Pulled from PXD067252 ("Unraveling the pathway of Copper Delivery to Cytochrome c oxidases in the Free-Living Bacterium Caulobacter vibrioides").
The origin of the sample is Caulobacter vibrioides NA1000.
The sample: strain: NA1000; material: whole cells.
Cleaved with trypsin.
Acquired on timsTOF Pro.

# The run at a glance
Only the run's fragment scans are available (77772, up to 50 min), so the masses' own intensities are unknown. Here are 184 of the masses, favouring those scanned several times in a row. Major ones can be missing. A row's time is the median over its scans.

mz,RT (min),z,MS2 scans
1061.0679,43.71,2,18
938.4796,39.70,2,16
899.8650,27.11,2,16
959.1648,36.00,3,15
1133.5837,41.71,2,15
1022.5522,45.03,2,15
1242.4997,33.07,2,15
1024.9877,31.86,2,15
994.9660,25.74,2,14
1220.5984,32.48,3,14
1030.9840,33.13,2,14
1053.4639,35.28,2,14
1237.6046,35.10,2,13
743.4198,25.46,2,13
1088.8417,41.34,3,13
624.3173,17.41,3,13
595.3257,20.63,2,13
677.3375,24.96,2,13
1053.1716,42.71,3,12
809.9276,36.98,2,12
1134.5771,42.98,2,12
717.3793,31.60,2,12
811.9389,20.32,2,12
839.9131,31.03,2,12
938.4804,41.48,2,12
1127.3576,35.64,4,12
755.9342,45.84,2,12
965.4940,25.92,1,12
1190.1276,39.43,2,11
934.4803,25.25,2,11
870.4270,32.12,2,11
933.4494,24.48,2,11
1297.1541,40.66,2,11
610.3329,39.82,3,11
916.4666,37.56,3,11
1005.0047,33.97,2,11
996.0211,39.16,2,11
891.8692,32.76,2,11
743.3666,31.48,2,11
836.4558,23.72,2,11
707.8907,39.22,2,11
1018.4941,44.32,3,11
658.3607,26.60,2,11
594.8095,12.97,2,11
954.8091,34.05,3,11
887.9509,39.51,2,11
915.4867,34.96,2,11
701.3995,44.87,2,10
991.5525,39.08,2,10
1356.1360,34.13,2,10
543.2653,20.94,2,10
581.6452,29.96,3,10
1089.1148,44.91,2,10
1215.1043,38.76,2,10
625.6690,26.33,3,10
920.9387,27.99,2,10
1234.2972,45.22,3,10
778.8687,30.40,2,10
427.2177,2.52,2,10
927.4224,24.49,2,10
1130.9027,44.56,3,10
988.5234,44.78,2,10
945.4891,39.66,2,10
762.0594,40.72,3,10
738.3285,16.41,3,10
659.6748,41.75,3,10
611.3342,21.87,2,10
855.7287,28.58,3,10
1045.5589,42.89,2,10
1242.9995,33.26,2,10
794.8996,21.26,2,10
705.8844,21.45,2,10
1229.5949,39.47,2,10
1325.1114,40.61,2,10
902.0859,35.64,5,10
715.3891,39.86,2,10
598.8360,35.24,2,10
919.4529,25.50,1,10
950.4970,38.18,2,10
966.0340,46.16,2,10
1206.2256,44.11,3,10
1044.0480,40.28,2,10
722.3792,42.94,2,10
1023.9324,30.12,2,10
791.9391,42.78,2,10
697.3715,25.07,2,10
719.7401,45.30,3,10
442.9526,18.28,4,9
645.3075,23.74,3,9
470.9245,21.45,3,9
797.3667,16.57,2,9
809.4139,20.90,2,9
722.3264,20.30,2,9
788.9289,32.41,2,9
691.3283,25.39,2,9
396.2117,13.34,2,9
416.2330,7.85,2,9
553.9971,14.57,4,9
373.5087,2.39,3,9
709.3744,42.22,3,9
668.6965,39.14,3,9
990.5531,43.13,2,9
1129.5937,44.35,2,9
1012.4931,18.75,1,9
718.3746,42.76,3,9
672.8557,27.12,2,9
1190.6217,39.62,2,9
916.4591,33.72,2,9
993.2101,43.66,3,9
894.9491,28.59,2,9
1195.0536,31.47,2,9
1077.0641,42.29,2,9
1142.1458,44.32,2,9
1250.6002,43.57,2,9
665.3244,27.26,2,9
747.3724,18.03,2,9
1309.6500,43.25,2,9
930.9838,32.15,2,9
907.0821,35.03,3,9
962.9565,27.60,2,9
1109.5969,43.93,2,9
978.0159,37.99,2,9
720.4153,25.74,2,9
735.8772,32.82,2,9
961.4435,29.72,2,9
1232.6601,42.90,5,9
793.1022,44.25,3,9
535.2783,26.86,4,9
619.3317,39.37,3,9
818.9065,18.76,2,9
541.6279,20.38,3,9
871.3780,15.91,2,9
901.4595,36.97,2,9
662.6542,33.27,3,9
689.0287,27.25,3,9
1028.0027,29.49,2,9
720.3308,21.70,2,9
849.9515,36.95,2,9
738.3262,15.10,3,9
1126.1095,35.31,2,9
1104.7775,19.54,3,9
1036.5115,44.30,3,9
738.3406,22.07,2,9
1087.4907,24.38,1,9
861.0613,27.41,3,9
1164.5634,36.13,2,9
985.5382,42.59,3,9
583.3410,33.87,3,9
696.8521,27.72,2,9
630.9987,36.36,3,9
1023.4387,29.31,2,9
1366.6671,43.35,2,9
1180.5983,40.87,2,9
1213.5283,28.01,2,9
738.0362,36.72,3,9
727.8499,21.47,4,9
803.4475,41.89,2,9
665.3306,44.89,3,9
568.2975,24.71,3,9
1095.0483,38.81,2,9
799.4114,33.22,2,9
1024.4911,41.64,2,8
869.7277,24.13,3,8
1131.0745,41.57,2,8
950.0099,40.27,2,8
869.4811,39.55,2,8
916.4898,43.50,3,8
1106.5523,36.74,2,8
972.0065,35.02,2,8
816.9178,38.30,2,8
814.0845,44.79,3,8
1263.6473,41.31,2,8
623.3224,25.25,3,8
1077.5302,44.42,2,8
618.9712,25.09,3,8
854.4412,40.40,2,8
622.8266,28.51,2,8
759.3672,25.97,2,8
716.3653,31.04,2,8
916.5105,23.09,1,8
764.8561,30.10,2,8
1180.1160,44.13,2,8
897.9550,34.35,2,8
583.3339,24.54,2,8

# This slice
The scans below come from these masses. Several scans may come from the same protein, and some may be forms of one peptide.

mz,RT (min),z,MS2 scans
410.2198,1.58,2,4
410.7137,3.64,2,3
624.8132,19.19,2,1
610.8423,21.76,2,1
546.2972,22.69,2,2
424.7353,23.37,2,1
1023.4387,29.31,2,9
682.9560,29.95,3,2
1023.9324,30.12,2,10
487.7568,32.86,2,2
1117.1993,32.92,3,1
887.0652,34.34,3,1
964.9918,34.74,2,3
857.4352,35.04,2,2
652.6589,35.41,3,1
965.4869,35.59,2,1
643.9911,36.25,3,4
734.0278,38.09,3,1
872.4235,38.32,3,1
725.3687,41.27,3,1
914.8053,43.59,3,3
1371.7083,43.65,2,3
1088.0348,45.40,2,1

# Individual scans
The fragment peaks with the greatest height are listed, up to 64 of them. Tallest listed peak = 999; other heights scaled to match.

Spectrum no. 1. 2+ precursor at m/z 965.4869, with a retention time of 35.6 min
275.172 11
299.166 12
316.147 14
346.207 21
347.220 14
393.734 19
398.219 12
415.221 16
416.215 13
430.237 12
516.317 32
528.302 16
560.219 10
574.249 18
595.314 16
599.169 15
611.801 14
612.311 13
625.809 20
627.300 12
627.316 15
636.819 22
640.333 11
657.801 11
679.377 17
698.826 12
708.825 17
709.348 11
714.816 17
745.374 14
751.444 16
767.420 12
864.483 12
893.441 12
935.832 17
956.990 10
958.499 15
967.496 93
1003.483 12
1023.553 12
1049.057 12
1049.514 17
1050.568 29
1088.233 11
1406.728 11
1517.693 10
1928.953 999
What each peak is: y3 at 275.172; y4 at 346.207; b4 at 415.221; y6 at 516.317; b5 at 528.302; b11²⁺ at 625.809; y12²⁺ at 636.819; y7 at 679.377; b12-NH3²⁺ at 698.826
Sequence: VTVDLEHNDNIYAVAAGK as its M+1 isotope (prob. 80%)

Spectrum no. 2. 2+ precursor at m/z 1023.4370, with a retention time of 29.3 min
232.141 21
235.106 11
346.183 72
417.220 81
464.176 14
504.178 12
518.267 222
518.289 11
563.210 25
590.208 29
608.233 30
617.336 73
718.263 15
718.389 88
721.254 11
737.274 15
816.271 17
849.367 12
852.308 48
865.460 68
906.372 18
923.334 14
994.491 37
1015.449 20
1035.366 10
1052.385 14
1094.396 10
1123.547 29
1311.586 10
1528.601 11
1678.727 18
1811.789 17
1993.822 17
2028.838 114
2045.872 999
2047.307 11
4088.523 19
What each peak is: y2 at 232.141; b2 at 235.106; y3 at 346.183; y4 at 417.220; b4 at 464.176; b5-NH3 at 504.178; y5 at 518.267; b6 at 608.233; y6 at 617.336; y7 at 718.389; b7 at 737.274; b8 at 852.308; y8 at 865.460; y17²⁺ at 906.372; b9 at 923.334; y9 at 994.491; b10-NH3 at 1035.366; b10 at 1052.385; y10 at 1123.547; b14 at 1528.601; y16-H2O at 1678.727; y17 at 1811.789; precursor at 2045.872
Sequence: YADNGSEDAEEFTVTANGR (prob. 99%)

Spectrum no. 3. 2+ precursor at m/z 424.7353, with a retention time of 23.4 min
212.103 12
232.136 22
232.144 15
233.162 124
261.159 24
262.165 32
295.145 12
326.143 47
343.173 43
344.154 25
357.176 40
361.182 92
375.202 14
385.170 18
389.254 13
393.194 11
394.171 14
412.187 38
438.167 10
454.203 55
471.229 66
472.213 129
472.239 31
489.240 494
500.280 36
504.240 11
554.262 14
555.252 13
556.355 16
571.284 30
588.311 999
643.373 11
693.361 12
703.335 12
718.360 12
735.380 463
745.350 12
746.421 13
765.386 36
What each peak is: y2 at 232.144; a2 at 233.162; b2 at 261.159; y3-H2O at 343.173; y3-NH3 at 344.154; internal-VQE at 357.176; y3 at 361.182; internal-FVQ at 375.202; y4-H2O at 471.229; y4-NH3 at 472.213; y4 at 489.240; y5-NH3 at 571.284; y5 at 588.311; y6-NH3 at 718.360; y6 at 735.380
Sequence: LFVQEGR (prob. 99%)

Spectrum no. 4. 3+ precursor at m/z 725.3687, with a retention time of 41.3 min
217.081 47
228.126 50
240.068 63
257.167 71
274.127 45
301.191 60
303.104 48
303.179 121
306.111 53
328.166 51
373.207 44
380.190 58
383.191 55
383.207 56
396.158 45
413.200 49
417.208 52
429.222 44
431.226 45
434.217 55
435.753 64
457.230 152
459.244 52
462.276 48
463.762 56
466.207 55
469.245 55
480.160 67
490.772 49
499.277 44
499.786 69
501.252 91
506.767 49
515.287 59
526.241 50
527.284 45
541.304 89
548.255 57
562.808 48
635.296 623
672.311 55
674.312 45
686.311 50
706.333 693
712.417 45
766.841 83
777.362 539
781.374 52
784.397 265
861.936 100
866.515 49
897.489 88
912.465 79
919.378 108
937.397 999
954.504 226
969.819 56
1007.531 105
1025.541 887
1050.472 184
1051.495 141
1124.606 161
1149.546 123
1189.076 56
What each peak is: internal-SE at 217.081; y2 at 303.179; internal-PVSE at 413.200; y3 at 434.217; b9-NH3²⁺ at 469.245; y4 at 548.255; b11²⁺ at 562.808; y5 at 635.296; y6 at 706.333; y7 at 777.362; b7 at 784.397; b17-H2O²⁺ at 861.936; b8 at 897.489; y8-H2O at 919.378; y8 at 937.397; b9 at 954.504; b10-H2O at 1007.531; b10 at 1025.541; y9 at 1050.472; b11 at 1124.606; y10 at 1149.546
Sequence: WGKPVSEIGAVIC(+57.02)AASNMQR (prob. 99%)

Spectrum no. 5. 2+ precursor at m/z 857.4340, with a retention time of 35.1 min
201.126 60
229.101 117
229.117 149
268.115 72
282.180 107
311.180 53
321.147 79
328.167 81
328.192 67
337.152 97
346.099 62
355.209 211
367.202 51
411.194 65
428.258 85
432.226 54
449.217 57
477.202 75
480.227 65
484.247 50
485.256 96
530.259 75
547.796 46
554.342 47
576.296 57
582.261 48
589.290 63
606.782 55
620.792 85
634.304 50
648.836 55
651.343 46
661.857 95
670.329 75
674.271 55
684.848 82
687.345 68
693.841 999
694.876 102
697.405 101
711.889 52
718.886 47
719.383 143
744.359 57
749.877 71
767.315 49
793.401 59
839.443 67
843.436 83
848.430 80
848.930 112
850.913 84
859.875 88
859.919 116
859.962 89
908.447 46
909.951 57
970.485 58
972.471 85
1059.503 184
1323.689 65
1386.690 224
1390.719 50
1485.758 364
What each peak is: a2 at 201.126; internal-PM at 229.101; b2 at 229.117; internal-VPM at 328.167; b3 at 328.192; y3 at 355.209; internal-SEM(+15.99)I at 477.202; y4 at 484.247; y9²⁺ at 530.259; y12-H2O²⁺ at 684.848; y12²⁺ at 693.841; y7 at 843.436; precursor-H2O²⁺ at 848.430; precursor-NH3²⁺ at 848.930; y8 at 972.471; y9 at 1059.503; y12 at 1386.690; y13 at 1485.758
Sequence: EVVPMVSEM(+15.99)IVEHAK (prob. 99%)

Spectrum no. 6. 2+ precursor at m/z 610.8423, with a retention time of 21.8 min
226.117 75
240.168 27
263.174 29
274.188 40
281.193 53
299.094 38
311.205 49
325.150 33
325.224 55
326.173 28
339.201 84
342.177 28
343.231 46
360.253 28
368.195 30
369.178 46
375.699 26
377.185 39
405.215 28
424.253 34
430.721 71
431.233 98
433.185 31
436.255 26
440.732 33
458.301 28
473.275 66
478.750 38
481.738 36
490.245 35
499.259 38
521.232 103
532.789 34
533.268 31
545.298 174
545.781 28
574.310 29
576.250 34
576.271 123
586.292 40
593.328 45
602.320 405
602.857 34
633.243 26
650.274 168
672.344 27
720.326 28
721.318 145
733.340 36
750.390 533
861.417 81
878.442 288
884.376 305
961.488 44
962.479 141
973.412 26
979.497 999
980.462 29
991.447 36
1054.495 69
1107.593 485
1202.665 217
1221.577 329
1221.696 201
What each peak is: b3-H2O at 325.224; internal-NNI at 342.177; b3 at 343.231; y6²⁺ at 375.699; internal-TQF at 377.185; y7-H2O²⁺ at 430.721; y8-NH3²⁺ at 481.738; y4-NH3 at 499.259; y9-H2O²⁺ at 545.298; y9-NH3²⁺ at 545.781; y5-NH3 at 586.292; y6 at 750.390; y7-NH3 at 861.417; y7 at 878.442; y8-H2O at 961.488; y8-NH3 at 962.479; y8 at 979.497; y9 at 1107.593
Sequence: LKTQFSNNIR (prob. 90%)

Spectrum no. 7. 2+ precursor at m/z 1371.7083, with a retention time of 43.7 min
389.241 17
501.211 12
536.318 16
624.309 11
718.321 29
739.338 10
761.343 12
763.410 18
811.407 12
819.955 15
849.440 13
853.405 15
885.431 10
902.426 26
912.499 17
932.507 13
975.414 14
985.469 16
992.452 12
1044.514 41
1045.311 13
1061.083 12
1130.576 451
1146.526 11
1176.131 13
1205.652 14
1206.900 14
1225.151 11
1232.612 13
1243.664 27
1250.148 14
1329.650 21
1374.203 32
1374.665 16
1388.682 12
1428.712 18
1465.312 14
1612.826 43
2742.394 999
What each peak is: y3 at 389.241; b5-NH3 at 501.211; y4 at 536.318; b7 at 718.321; y7 at 849.440; b9 at 902.426; b11 at 1044.514; y10 at 1130.576; y24²⁺ at 1205.652; y11 at 1243.664; b14 at 1329.650; b15 at 1428.712; b17 at 1612.826
Sequence: FNAANAEAIAAGEVVALPPSSPEFIEK (prob. 90%)

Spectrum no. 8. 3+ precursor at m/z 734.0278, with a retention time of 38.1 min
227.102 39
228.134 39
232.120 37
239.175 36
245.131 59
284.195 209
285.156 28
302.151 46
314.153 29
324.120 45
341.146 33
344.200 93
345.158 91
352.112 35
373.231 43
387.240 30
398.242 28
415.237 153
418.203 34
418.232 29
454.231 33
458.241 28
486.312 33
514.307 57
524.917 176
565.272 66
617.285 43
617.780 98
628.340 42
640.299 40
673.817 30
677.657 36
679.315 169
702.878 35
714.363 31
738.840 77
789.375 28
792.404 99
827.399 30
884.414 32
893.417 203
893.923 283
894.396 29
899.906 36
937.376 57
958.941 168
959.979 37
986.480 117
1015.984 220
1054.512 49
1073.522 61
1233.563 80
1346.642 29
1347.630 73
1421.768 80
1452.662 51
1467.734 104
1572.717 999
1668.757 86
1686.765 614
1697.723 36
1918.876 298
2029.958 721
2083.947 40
What each peak is: internal-PE at 227.102; internal-LN at 228.134; internal-LM at 245.131; b3 at 284.195; internal-NPE at 341.146; internal-VLM at 344.200; internal-MVN at 345.158; a4 at 387.240; b4 at 415.237; y3 at 418.203; internal-NPEI at 454.231; internal-LMVN at 458.241; a5 at 486.312; b5 at 514.307; y4 at 565.272; y10²⁺ at 617.285; b6 at 628.340; y11²⁺ at 673.817; y5 at 679.315; y6 at 792.404; y15-H2O²⁺ at 884.414; y15²⁺ at 893.417; y15²⁺ M+1 at 893.923; y16²⁺ at 958.941; y8 at 986.480; y9 at 1073.522; y10 at 1233.563; y11 at 1346.642; y13 at 1572.717; y14-H2O at 1668.757; y14 at 1686.765; y17 at 2029.958
Sequence: AVLMVNPEIC(+57.02)SGHLNFQDR (prob. 99%)

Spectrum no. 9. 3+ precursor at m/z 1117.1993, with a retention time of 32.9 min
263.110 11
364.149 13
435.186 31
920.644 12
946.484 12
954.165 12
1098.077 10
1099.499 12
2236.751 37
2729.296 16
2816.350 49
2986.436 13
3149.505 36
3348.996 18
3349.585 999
What each peak is: b3 at 364.149; b4 at 435.186; y25 at 2729.296; y26 at 2816.350; y28 at 2986.436; y29 at 3149.505; precursor at 3349.585
Sequence: AEYAVSPDTAIYATATGNKKDYDTNVATQDR (prob. 60%)

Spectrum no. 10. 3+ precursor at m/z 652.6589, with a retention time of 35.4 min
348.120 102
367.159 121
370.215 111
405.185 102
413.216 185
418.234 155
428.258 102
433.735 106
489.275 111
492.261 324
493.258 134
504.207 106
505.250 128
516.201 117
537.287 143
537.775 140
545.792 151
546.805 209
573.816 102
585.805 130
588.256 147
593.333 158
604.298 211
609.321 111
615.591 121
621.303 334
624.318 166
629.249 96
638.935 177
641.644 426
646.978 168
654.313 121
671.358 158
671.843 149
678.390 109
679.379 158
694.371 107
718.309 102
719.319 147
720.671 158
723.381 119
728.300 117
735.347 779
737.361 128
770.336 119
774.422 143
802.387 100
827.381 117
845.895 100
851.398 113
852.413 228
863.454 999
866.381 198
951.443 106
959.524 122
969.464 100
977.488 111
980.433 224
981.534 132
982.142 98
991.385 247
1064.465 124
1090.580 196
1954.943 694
What each peak is: internal-ANIN at 413.216; y4 at 492.261; b9²⁺ at 545.792; y5 at 621.303; precursor-NH3³⁺ at 646.978; y6 at 735.347; y7-CH4SO at 802.387; b7 at 863.454; y7 at 866.381; y8 at 980.433; b9 at 1090.580
Sequence: LWLHQANINMNEM(+15.99)IGR (prob. 90%)

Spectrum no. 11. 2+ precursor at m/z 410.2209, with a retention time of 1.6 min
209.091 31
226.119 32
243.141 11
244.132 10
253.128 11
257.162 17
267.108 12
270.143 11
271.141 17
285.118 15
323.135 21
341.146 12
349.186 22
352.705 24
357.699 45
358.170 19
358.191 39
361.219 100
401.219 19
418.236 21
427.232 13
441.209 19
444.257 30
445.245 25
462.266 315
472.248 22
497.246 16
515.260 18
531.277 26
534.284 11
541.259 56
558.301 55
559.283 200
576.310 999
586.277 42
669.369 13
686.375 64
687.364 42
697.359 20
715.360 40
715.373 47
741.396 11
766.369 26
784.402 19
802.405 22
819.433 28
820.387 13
What each peak is: b2-H2O at 226.119; b2 at 244.132; y2-NH3 at 257.162; b3-NH3 at 341.146; y6²⁺ at 352.705; b3 at 358.170; y3 at 361.219; precursor-H2O²⁺ at 401.219; b4-H2O at 441.209; y4-H2O at 444.257; y4-NH3 at 445.245; y4 at 462.266; y5-H2O at 558.301; y5-NH3 at 559.283; y5 at 576.310; precursor at 819.433
Sequence: DKNTSVR (prob. 99%)

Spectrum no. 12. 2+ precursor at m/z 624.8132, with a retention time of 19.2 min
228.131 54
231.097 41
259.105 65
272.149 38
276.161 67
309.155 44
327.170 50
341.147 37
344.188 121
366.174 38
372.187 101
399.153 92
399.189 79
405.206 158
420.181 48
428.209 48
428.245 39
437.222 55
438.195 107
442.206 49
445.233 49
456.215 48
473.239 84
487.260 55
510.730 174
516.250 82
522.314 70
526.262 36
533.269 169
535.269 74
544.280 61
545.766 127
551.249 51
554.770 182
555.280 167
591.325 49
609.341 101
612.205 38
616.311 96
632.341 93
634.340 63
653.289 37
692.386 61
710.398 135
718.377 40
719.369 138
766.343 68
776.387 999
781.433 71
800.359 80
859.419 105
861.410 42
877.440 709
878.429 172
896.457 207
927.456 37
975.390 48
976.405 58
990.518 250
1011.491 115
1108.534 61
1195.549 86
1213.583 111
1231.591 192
What each peak is: internal-TQ(+0.98) at 231.097; b3 at 259.105; b4 at 372.187; y3 at 405.206; b5-NH3 at 456.215; b5 at 473.239; y9-NH3²⁺ at 487.260; y4-NH3 at 516.250; y4 at 533.269; y10-NH3²⁺ at 544.280; precursor-NH3²⁺ at 616.311; y5 at 632.341; y6 at 719.369; y7 at 776.387; y8-H2O at 859.419; y8 at 877.440; b10-H2O at 927.456; y9 at 990.518
Sequence: GSNLTGSVQTQ(+0.98)R (prob. 98%)

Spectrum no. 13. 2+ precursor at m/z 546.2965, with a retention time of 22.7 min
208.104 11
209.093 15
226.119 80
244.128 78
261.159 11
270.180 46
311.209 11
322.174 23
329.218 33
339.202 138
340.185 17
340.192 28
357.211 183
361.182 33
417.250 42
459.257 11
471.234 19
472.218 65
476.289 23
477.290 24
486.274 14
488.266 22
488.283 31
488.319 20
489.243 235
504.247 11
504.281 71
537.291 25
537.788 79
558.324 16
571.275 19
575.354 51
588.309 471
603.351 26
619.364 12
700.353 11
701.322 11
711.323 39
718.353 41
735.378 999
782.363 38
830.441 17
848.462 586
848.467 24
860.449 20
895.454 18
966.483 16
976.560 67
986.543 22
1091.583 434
Compared with scan 3, the neutral mass is about 243.12 Da heavier. Shared peaks include scan 3's y3, y4, y5 and y6. Shifted by that mass: that scan's b2 to 504.281 (b4 here).
What each peak is: b2-H2O at 226.119; b2 at 244.128; internal-LF at 261.159; a3 at 329.218; b3-H2O at 339.202; b3-NH3 at 340.185; b3 at 357.211; y3 at 361.182; y4-H2O at 471.234; y4-NH3 at 472.218; a4 at 476.289; b4-H2O at 486.274; internal-LFVQ at 488.283; internal-KLFV at 488.319; y4 at 489.243; internal-FVQE at 504.247; b4 at 504.281; precursor-H2O²⁺ at 537.291; precursor-NH3²⁺ at 537.788; a5 at 575.354; y5 at 588.309; b5 at 603.351; y6-NH3 at 718.353; y6 at 735.378; y7-H2O at 830.441; y7 at 848.462; b7 at 860.449; y8 at 976.560; precursor at 1091.583
Sequence: DKLFVQEGR (prob. 99%)

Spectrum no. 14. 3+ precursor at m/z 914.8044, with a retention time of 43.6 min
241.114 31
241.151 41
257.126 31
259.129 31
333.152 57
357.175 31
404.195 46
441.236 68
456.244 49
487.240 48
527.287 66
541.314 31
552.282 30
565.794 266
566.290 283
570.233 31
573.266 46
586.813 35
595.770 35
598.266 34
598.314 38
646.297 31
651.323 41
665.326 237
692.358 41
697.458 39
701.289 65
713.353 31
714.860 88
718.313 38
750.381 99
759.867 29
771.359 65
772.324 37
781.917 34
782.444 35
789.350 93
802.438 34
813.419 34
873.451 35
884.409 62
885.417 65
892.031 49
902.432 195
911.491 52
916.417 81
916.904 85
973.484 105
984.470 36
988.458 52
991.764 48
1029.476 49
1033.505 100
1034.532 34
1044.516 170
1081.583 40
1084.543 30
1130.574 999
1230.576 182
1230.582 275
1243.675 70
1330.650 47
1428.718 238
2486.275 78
Same neutral mass as scan 7, in a different charge state and at about the same time. The peaks in common include scan 7's b7, b9, b11, b15, y10 and y11.
What each peak is: internal-NAA at 257.126; y2-NH3 at 259.129; b3 at 333.152; internal-AGEV at 357.175; b4 at 404.195; y10²⁺ at 565.794; y10²⁺ M+1 at 566.290; b7-NH3 at 701.289; b7 at 718.313; b8-NH3 at 772.324; b8 at 789.350; b9-H2O at 884.409; b9-NH3 at 885.417; b9 at 902.432; b10 at 973.484; y9 at 1033.505; b11 at 1044.516; y10 at 1130.574; b13 at 1230.576; y11 at 1243.675; b15 at 1428.718
Sequence: FNAANAEAIAAGEVVALPPSSPEFIEK (prob. 90%)

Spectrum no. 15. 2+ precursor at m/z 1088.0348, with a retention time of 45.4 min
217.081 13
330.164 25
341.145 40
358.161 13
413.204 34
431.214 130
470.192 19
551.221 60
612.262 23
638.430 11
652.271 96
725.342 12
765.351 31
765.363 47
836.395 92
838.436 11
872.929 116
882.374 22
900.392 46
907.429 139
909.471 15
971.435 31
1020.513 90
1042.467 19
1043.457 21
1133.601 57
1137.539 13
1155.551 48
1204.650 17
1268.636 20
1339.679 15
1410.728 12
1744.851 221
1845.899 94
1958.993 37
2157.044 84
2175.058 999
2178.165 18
What each peak is: b2 at 217.081; b3 at 330.164; internal-PDQ at 341.145; b4-H2O at 413.204; b4 at 431.214; y4 at 551.221; internal-PDQEAA at 612.262; y5 at 652.271; y6 at 765.351; y7 at 836.395; y16²⁺ at 872.929; b8-H2O at 882.374; b8 at 900.392; y8 at 907.429; b9 at 971.435; y9 at 1020.513; b10 at 1042.467; y10 at 1133.601; b11-H2O at 1137.539; b11 at 1155.551; b12 at 1268.636; b13 at 1339.679; y16 at 1744.851; y17 at 1845.899; y18 at 1958.993; precursor at 2175.058
Sequence: TDLTPDQEAALLAALTDTC(+57.02)R (prob. 99%)

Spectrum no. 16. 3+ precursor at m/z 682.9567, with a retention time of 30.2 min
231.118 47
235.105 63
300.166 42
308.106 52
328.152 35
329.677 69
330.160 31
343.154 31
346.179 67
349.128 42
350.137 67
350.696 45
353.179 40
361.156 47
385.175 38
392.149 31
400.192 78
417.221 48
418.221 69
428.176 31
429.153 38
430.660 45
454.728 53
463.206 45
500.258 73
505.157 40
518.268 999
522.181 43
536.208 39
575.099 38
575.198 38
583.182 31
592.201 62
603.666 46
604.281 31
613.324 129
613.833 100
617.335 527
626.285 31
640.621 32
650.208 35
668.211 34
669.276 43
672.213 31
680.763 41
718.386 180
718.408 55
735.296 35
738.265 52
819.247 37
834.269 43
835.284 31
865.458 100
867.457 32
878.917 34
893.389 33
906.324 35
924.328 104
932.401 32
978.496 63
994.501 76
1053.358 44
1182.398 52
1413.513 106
Against scan 2, this peptide measures about 0.99 Da heavier. Shared peaks include scan 2's b2, y3, y4, y5, y6, y7, y8 and y9. Shifted by that mass: scan 2's b7 to 738.265, b9 to 924.328, b10 to 1053.358.
What each peak is: b2 at 235.105; y6-H2O²⁺ at 300.166; y3 at 346.179; b3 at 350.137; y7-H2O²⁺ at 350.696; y4-NH3 at 400.192; y4 at 417.221; y5-H2O at 500.258; b5-NH3 at 505.157; y5 at 518.268; b5 at 522.181; y6 at 617.335; y7 at 718.386; b7 at 738.265; b8-H2O at 835.284; y8 at 865.458; b9-H2O at 906.324; b9 at 924.328; y9 at 994.501; b10 at 1053.358; b11 at 1182.398; b13-NH3 at 1413.513
Sequence: YADN(+0.98)GSEDAEEFTVTANGR (prob. 90%)

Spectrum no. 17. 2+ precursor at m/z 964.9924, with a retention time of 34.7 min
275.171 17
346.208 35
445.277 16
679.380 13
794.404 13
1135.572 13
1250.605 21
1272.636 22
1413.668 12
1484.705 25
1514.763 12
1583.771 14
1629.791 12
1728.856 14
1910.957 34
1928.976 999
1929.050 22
What each peak is: y3 at 275.171; y4 at 346.208; y5 at 445.277; y7 at 679.380; b7 at 794.404; y11 at 1135.572; b11 at 1250.605; y12 at 1272.636; b12 at 1413.668; b13 at 1484.705; y14 at 1514.763; b14 at 1583.771; y15 at 1629.791; y16 at 1728.856; precursor at 1928.976
Sequence: VTVDLEHNDNIYAVAAGK (prob. 99%)

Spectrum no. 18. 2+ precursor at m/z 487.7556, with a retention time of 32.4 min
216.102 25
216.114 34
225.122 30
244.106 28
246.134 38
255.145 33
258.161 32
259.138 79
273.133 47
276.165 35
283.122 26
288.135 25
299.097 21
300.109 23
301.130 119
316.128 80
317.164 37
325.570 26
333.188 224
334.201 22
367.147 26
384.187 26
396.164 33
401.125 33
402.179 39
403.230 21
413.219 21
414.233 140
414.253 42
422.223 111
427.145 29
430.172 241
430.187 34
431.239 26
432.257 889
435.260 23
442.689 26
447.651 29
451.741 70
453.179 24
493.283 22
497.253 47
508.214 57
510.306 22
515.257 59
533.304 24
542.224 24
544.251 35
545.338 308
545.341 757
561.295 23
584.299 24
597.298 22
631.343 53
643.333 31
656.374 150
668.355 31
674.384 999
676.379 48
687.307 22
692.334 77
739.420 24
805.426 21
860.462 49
What each peak is: internal-GW-CO at 216.114; internal-GW at 244.106; y2-NH3 at 259.138; a3 at 273.133; y2 at 276.165; b3-H2O at 283.122; internal-WE-CO at 288.135; b3 at 301.130; internal-WE at 316.128; y3 at 333.188; a4 at 402.179; y7-NH3²⁺ at 422.223; b4 at 430.172; y4 at 432.257; y5 at 545.341; y6-H2O at 656.374; y6 at 674.384; y7 at 860.462
Sequence: GGWEIVGTR (prob. 99%)

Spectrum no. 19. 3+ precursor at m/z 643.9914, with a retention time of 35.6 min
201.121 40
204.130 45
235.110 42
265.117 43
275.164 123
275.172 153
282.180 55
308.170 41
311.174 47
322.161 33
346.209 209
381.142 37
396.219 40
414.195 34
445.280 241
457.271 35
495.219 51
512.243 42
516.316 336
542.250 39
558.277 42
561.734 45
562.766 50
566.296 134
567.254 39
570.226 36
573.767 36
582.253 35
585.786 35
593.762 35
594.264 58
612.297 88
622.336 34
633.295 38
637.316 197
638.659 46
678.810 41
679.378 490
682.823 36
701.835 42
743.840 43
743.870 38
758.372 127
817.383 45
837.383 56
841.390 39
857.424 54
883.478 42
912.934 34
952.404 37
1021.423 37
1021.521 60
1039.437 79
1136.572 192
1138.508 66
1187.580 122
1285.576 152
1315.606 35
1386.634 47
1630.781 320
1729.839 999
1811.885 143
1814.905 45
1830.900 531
Relative to scan 17, this peptide measures about 0.98 Da heavier. Shared peaks include scan 17's y3, y4, y5 and y7. Moved by the same mass: scan 17's y11 to 1136.572, y15 to 1630.781, y16 to 1729.839.
What each peak is: b2 at 201.121; y2 at 204.130; internal-YA at 235.110; y3 at 275.172; b3-H2O at 282.180; y4 at 346.209; y5 at 445.280; internal-DLEH at 495.219; y6 at 516.316; y12²⁺ at 637.316; y7 at 679.378; y13²⁺ at 701.835; y14²⁺ at 758.372; y10 at 1021.521; y11 at 1136.572; b10 at 1138.508; y15 at 1630.781; y16 at 1729.839; y17 at 1830.900
Sequence: VTVDLEHN(+0.98)DNIYAVAAGK (prob. 50%); else VTVDLEHNDN(+0.98)IYAVAAGK (prob. 50%)
Too few site-determining ions to place the modification firmly.

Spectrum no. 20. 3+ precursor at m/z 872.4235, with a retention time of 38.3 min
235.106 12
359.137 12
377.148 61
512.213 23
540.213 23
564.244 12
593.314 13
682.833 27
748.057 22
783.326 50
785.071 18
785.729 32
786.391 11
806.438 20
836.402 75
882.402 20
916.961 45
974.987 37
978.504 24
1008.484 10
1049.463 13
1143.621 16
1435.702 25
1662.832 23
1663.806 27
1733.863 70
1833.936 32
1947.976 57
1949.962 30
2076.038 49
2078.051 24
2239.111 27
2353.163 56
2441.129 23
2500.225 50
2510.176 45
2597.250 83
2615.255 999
What each peak is: a2 at 235.106; b3-H2O at 359.137; b3 at 377.148; a4 at 512.213; b4 at 540.213; y4 at 593.314; y12²⁺ at 682.833; b6 at 783.326; y6 at 836.402; b7 at 882.402; y17²⁺ at 916.961; b9-H2O at 1049.463; y13 at 1435.702; y15 at 1662.832; y16 at 1733.863; y18 at 1947.976; y19 at 2076.038; y20 at 2239.111; y21 at 2353.163; b22 at 2441.129; y22 at 2500.225; precursor at 2615.255
Sequence: DFNYKDVANIAGTGVVDQDFRDR (prob. 99%)

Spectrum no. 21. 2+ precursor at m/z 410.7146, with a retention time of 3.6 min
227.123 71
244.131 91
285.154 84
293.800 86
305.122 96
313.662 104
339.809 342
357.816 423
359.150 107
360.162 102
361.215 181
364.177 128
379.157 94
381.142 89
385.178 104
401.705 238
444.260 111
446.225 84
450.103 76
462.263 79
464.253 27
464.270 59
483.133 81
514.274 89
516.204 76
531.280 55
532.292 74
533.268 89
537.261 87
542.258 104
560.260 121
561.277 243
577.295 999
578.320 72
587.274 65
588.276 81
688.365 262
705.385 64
Against scan 11, the neutral mass is about 0.99 Da heavier. The peaks in common include that scan's b2, y3 and y4. Moved by the same mass: that scan's b3 to 359.150, y5 to 577.295.
What each peak is: b2 at 244.131; b3 at 359.150; y3 at 361.215; precursor-H2O²⁺ at 401.705; y4-H2O at 444.260; y4 at 462.263; y5-NH3 at 560.260; y5 at 577.295; y6-NH3 at 688.365; y6 at 705.385
Sequence: DKN(+0.98)TSVR (prob. 90%)

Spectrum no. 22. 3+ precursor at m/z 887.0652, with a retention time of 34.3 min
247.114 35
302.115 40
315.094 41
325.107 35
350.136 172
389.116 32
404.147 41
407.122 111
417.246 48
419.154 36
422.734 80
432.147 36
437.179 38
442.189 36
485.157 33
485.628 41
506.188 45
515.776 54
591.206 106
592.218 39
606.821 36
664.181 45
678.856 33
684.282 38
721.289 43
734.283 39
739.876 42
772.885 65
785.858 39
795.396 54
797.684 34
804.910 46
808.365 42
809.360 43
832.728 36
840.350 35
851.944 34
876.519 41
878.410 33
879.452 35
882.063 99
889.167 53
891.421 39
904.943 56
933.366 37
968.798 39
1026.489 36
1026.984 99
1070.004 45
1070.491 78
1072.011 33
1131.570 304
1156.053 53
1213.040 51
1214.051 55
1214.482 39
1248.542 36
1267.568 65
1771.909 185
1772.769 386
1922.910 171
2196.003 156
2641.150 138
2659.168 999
What each peak is: b3 at 350.136; y3 at 417.246; y7²⁺ at 422.734; y9²⁺ at 515.776; b6-NH3 at 591.206; y11-H2O²⁺ at 606.821; y13²⁺ at 739.876; y14-H2O²⁺ at 795.396; y18²⁺ at 1026.489; y19²⁺ at 1070.004; y10 at 1131.570; y22²⁺ at 1213.040; y23²⁺ at 1248.542; y17 at 1922.910; y20 at 2196.003; precursor at 2659.168
Sequence: YADNGSEDAEEFTVTAN(+0.98)GRVDIER (prob. 98%)

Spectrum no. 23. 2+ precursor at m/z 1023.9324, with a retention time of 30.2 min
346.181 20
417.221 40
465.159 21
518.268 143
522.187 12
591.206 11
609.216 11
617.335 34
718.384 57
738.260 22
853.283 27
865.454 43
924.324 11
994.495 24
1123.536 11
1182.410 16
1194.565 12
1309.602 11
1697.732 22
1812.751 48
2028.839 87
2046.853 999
The same neutral mass as scan 16, at another charge and at about the same time. Recurring here: that scan's b11, y3, y4, y5, y6, y7, y8 and y9.
What each peak is: y3 at 346.181; y4 at 417.221; b4 at 465.159; y5 at 518.268; b5 at 522.187; b6-H2O at 591.206; b6 at 609.216; y6 at 617.335; y7 at 718.384; b7 at 738.260; b8 at 853.283; y8 at 865.454; b9 at 924.324; y9 at 994.495; y10 at 1123.536; b11 at 1182.410; y11 at 1194.565; y12 at 1309.602; y16 at 1697.732; y17 at 1812.751; precursor at 2046.853
Sequence: YADN(+0.98)GSEDAEEFTVTANGR (prob. 98%)

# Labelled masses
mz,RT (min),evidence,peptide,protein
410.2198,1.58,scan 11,DKNTSVR,Beta-barrel porin type 2 (A0A0H3C3X1)
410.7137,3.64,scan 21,DKN(+0.98)TSVR,Beta-barrel porin type 2 (A0A0H3C3X1)
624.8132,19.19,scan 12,GSNLTGSVQTQ(+0.98)R,Beta-barrel porin type 2 (A0A0H3C3X1)
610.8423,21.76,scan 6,LKTQFSNNIR,3-oxoacyl-(Acyl-carrier-protein) synthase III (A0A0H3C9K7)
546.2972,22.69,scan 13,DKLFVQEGR,3-oxoacyl-(Acyl-carrier-protein) synthase III (A0A0H3C9K7)
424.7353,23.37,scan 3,LFVQEGR,3-oxoacyl-(Acyl-carrier-protein) synthase III (A0A0H3C9K7)
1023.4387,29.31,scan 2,YADNGSEDAEEFTVTANGR,Beta-barrel porin type 2 (A0A0H3C3X1)
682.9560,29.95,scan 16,YADN(+0.98)GSEDAEEFTVTANGR,Beta-barrel porin type 2 (A0A0H3C3X1)
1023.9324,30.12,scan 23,YADN(+0.98)GSEDAEEFTVTANGR,Beta-barrel porin type 2 (A0A0H3C3X1)
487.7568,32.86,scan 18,GGWEIVGTR,3-oxoacyl-(Acyl-carrier-protein) synthase III (A0A0H3C9K7)
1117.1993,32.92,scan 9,AEYAVSPDTAIYATATGNKKDYDTNVATQDR (uncertain),"Beta-barrel porin type 2 (A0A0H3C3X1), if the peptide is right"
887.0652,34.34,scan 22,YADNGSEDAEEFTVTAN(+0.98)GRVDIER,Beta-barrel porin type 2 (A0A0H3C3X1)
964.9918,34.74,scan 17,VTVDLEHNDNIYAVAAGK,Beta-barrel porin type 2 (A0A0H3C3X1)
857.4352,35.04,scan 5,EVVPMVSEM(+15.99)IVEHAK,3-oxoacyl-(Acyl-carrier-protein) synthase III (A0A0H3C9K7)
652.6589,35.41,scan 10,LWLHQANINMNEM(+15.99)IGR,3-oxoacyl-(Acyl-carrier-protein) synthase III (A0A0H3C9K7)
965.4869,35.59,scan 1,VTVDLEHNDNIYAVAAGK as its M+1 isotope (uncertain),"Beta-barrel porin type 2 (A0A0H3C3X1), if the peptide is right"
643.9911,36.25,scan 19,VTVDLEHN(+0.98)DNIYAVAAGK (site uncertain),Beta-barrel porin type 2 (A0A0H3C3X1)
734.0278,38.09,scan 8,AVLMVNPEIC(+57.02)SGHLNFQDR,3-oxoacyl-(Acyl-carrier-protein) synthase III (A0A0H3C9K7)
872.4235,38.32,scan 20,DFNYKDVANIAGTGVVDQDFRDR,Beta-barrel porin type 2 (A0A0H3C3X1)
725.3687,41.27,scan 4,WGKPVSEIGAVIC(+57.02)AASNMQR,3-oxoacyl-(Acyl-carrier-protein) synthase III (A0A0H3C9K7)
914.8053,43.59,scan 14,FNAANAEAIAAGEVVALPPSSPEFIEK,3-oxoacyl-(Acyl-carrier-protein) synthase III (A0A0H3C9K7)
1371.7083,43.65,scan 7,FNAANAEAIAAGEVVALPPSSPEFIEK,3-oxoacyl-(Acyl-carrier-protein) synthase III (A0A0H3C9K7)
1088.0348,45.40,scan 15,TDLTPDQEAALLAALTDTC(+57.02)R,YbjN domain-containing protein (A0A0H3C5S4)

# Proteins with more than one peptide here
- Scans 2, 11, 12, 16, 17, 19, 20, 21, 22 and 23: 6 peptides of Beta-barrel porin type 2 (CCNA_00162, A0A0H3C3X1). These scans cover residues 33-39, 62-79, 113-148 and 194-216 of its 422 residues. Scans 1 and 9 may belong here too.
- Scans 3, 4, 5, 6, 7, 8, 10, 13, 14 and 18: 9 peptides of 3-oxoacyl-(Acyl-carrier-protein) synthase III (CCNA_01509, A0A0H3C9K7). These scans cover residues 34-60, 111-130, 177-195, 218-236, 254-262, 267-281 and 293-308 of its 371 residues.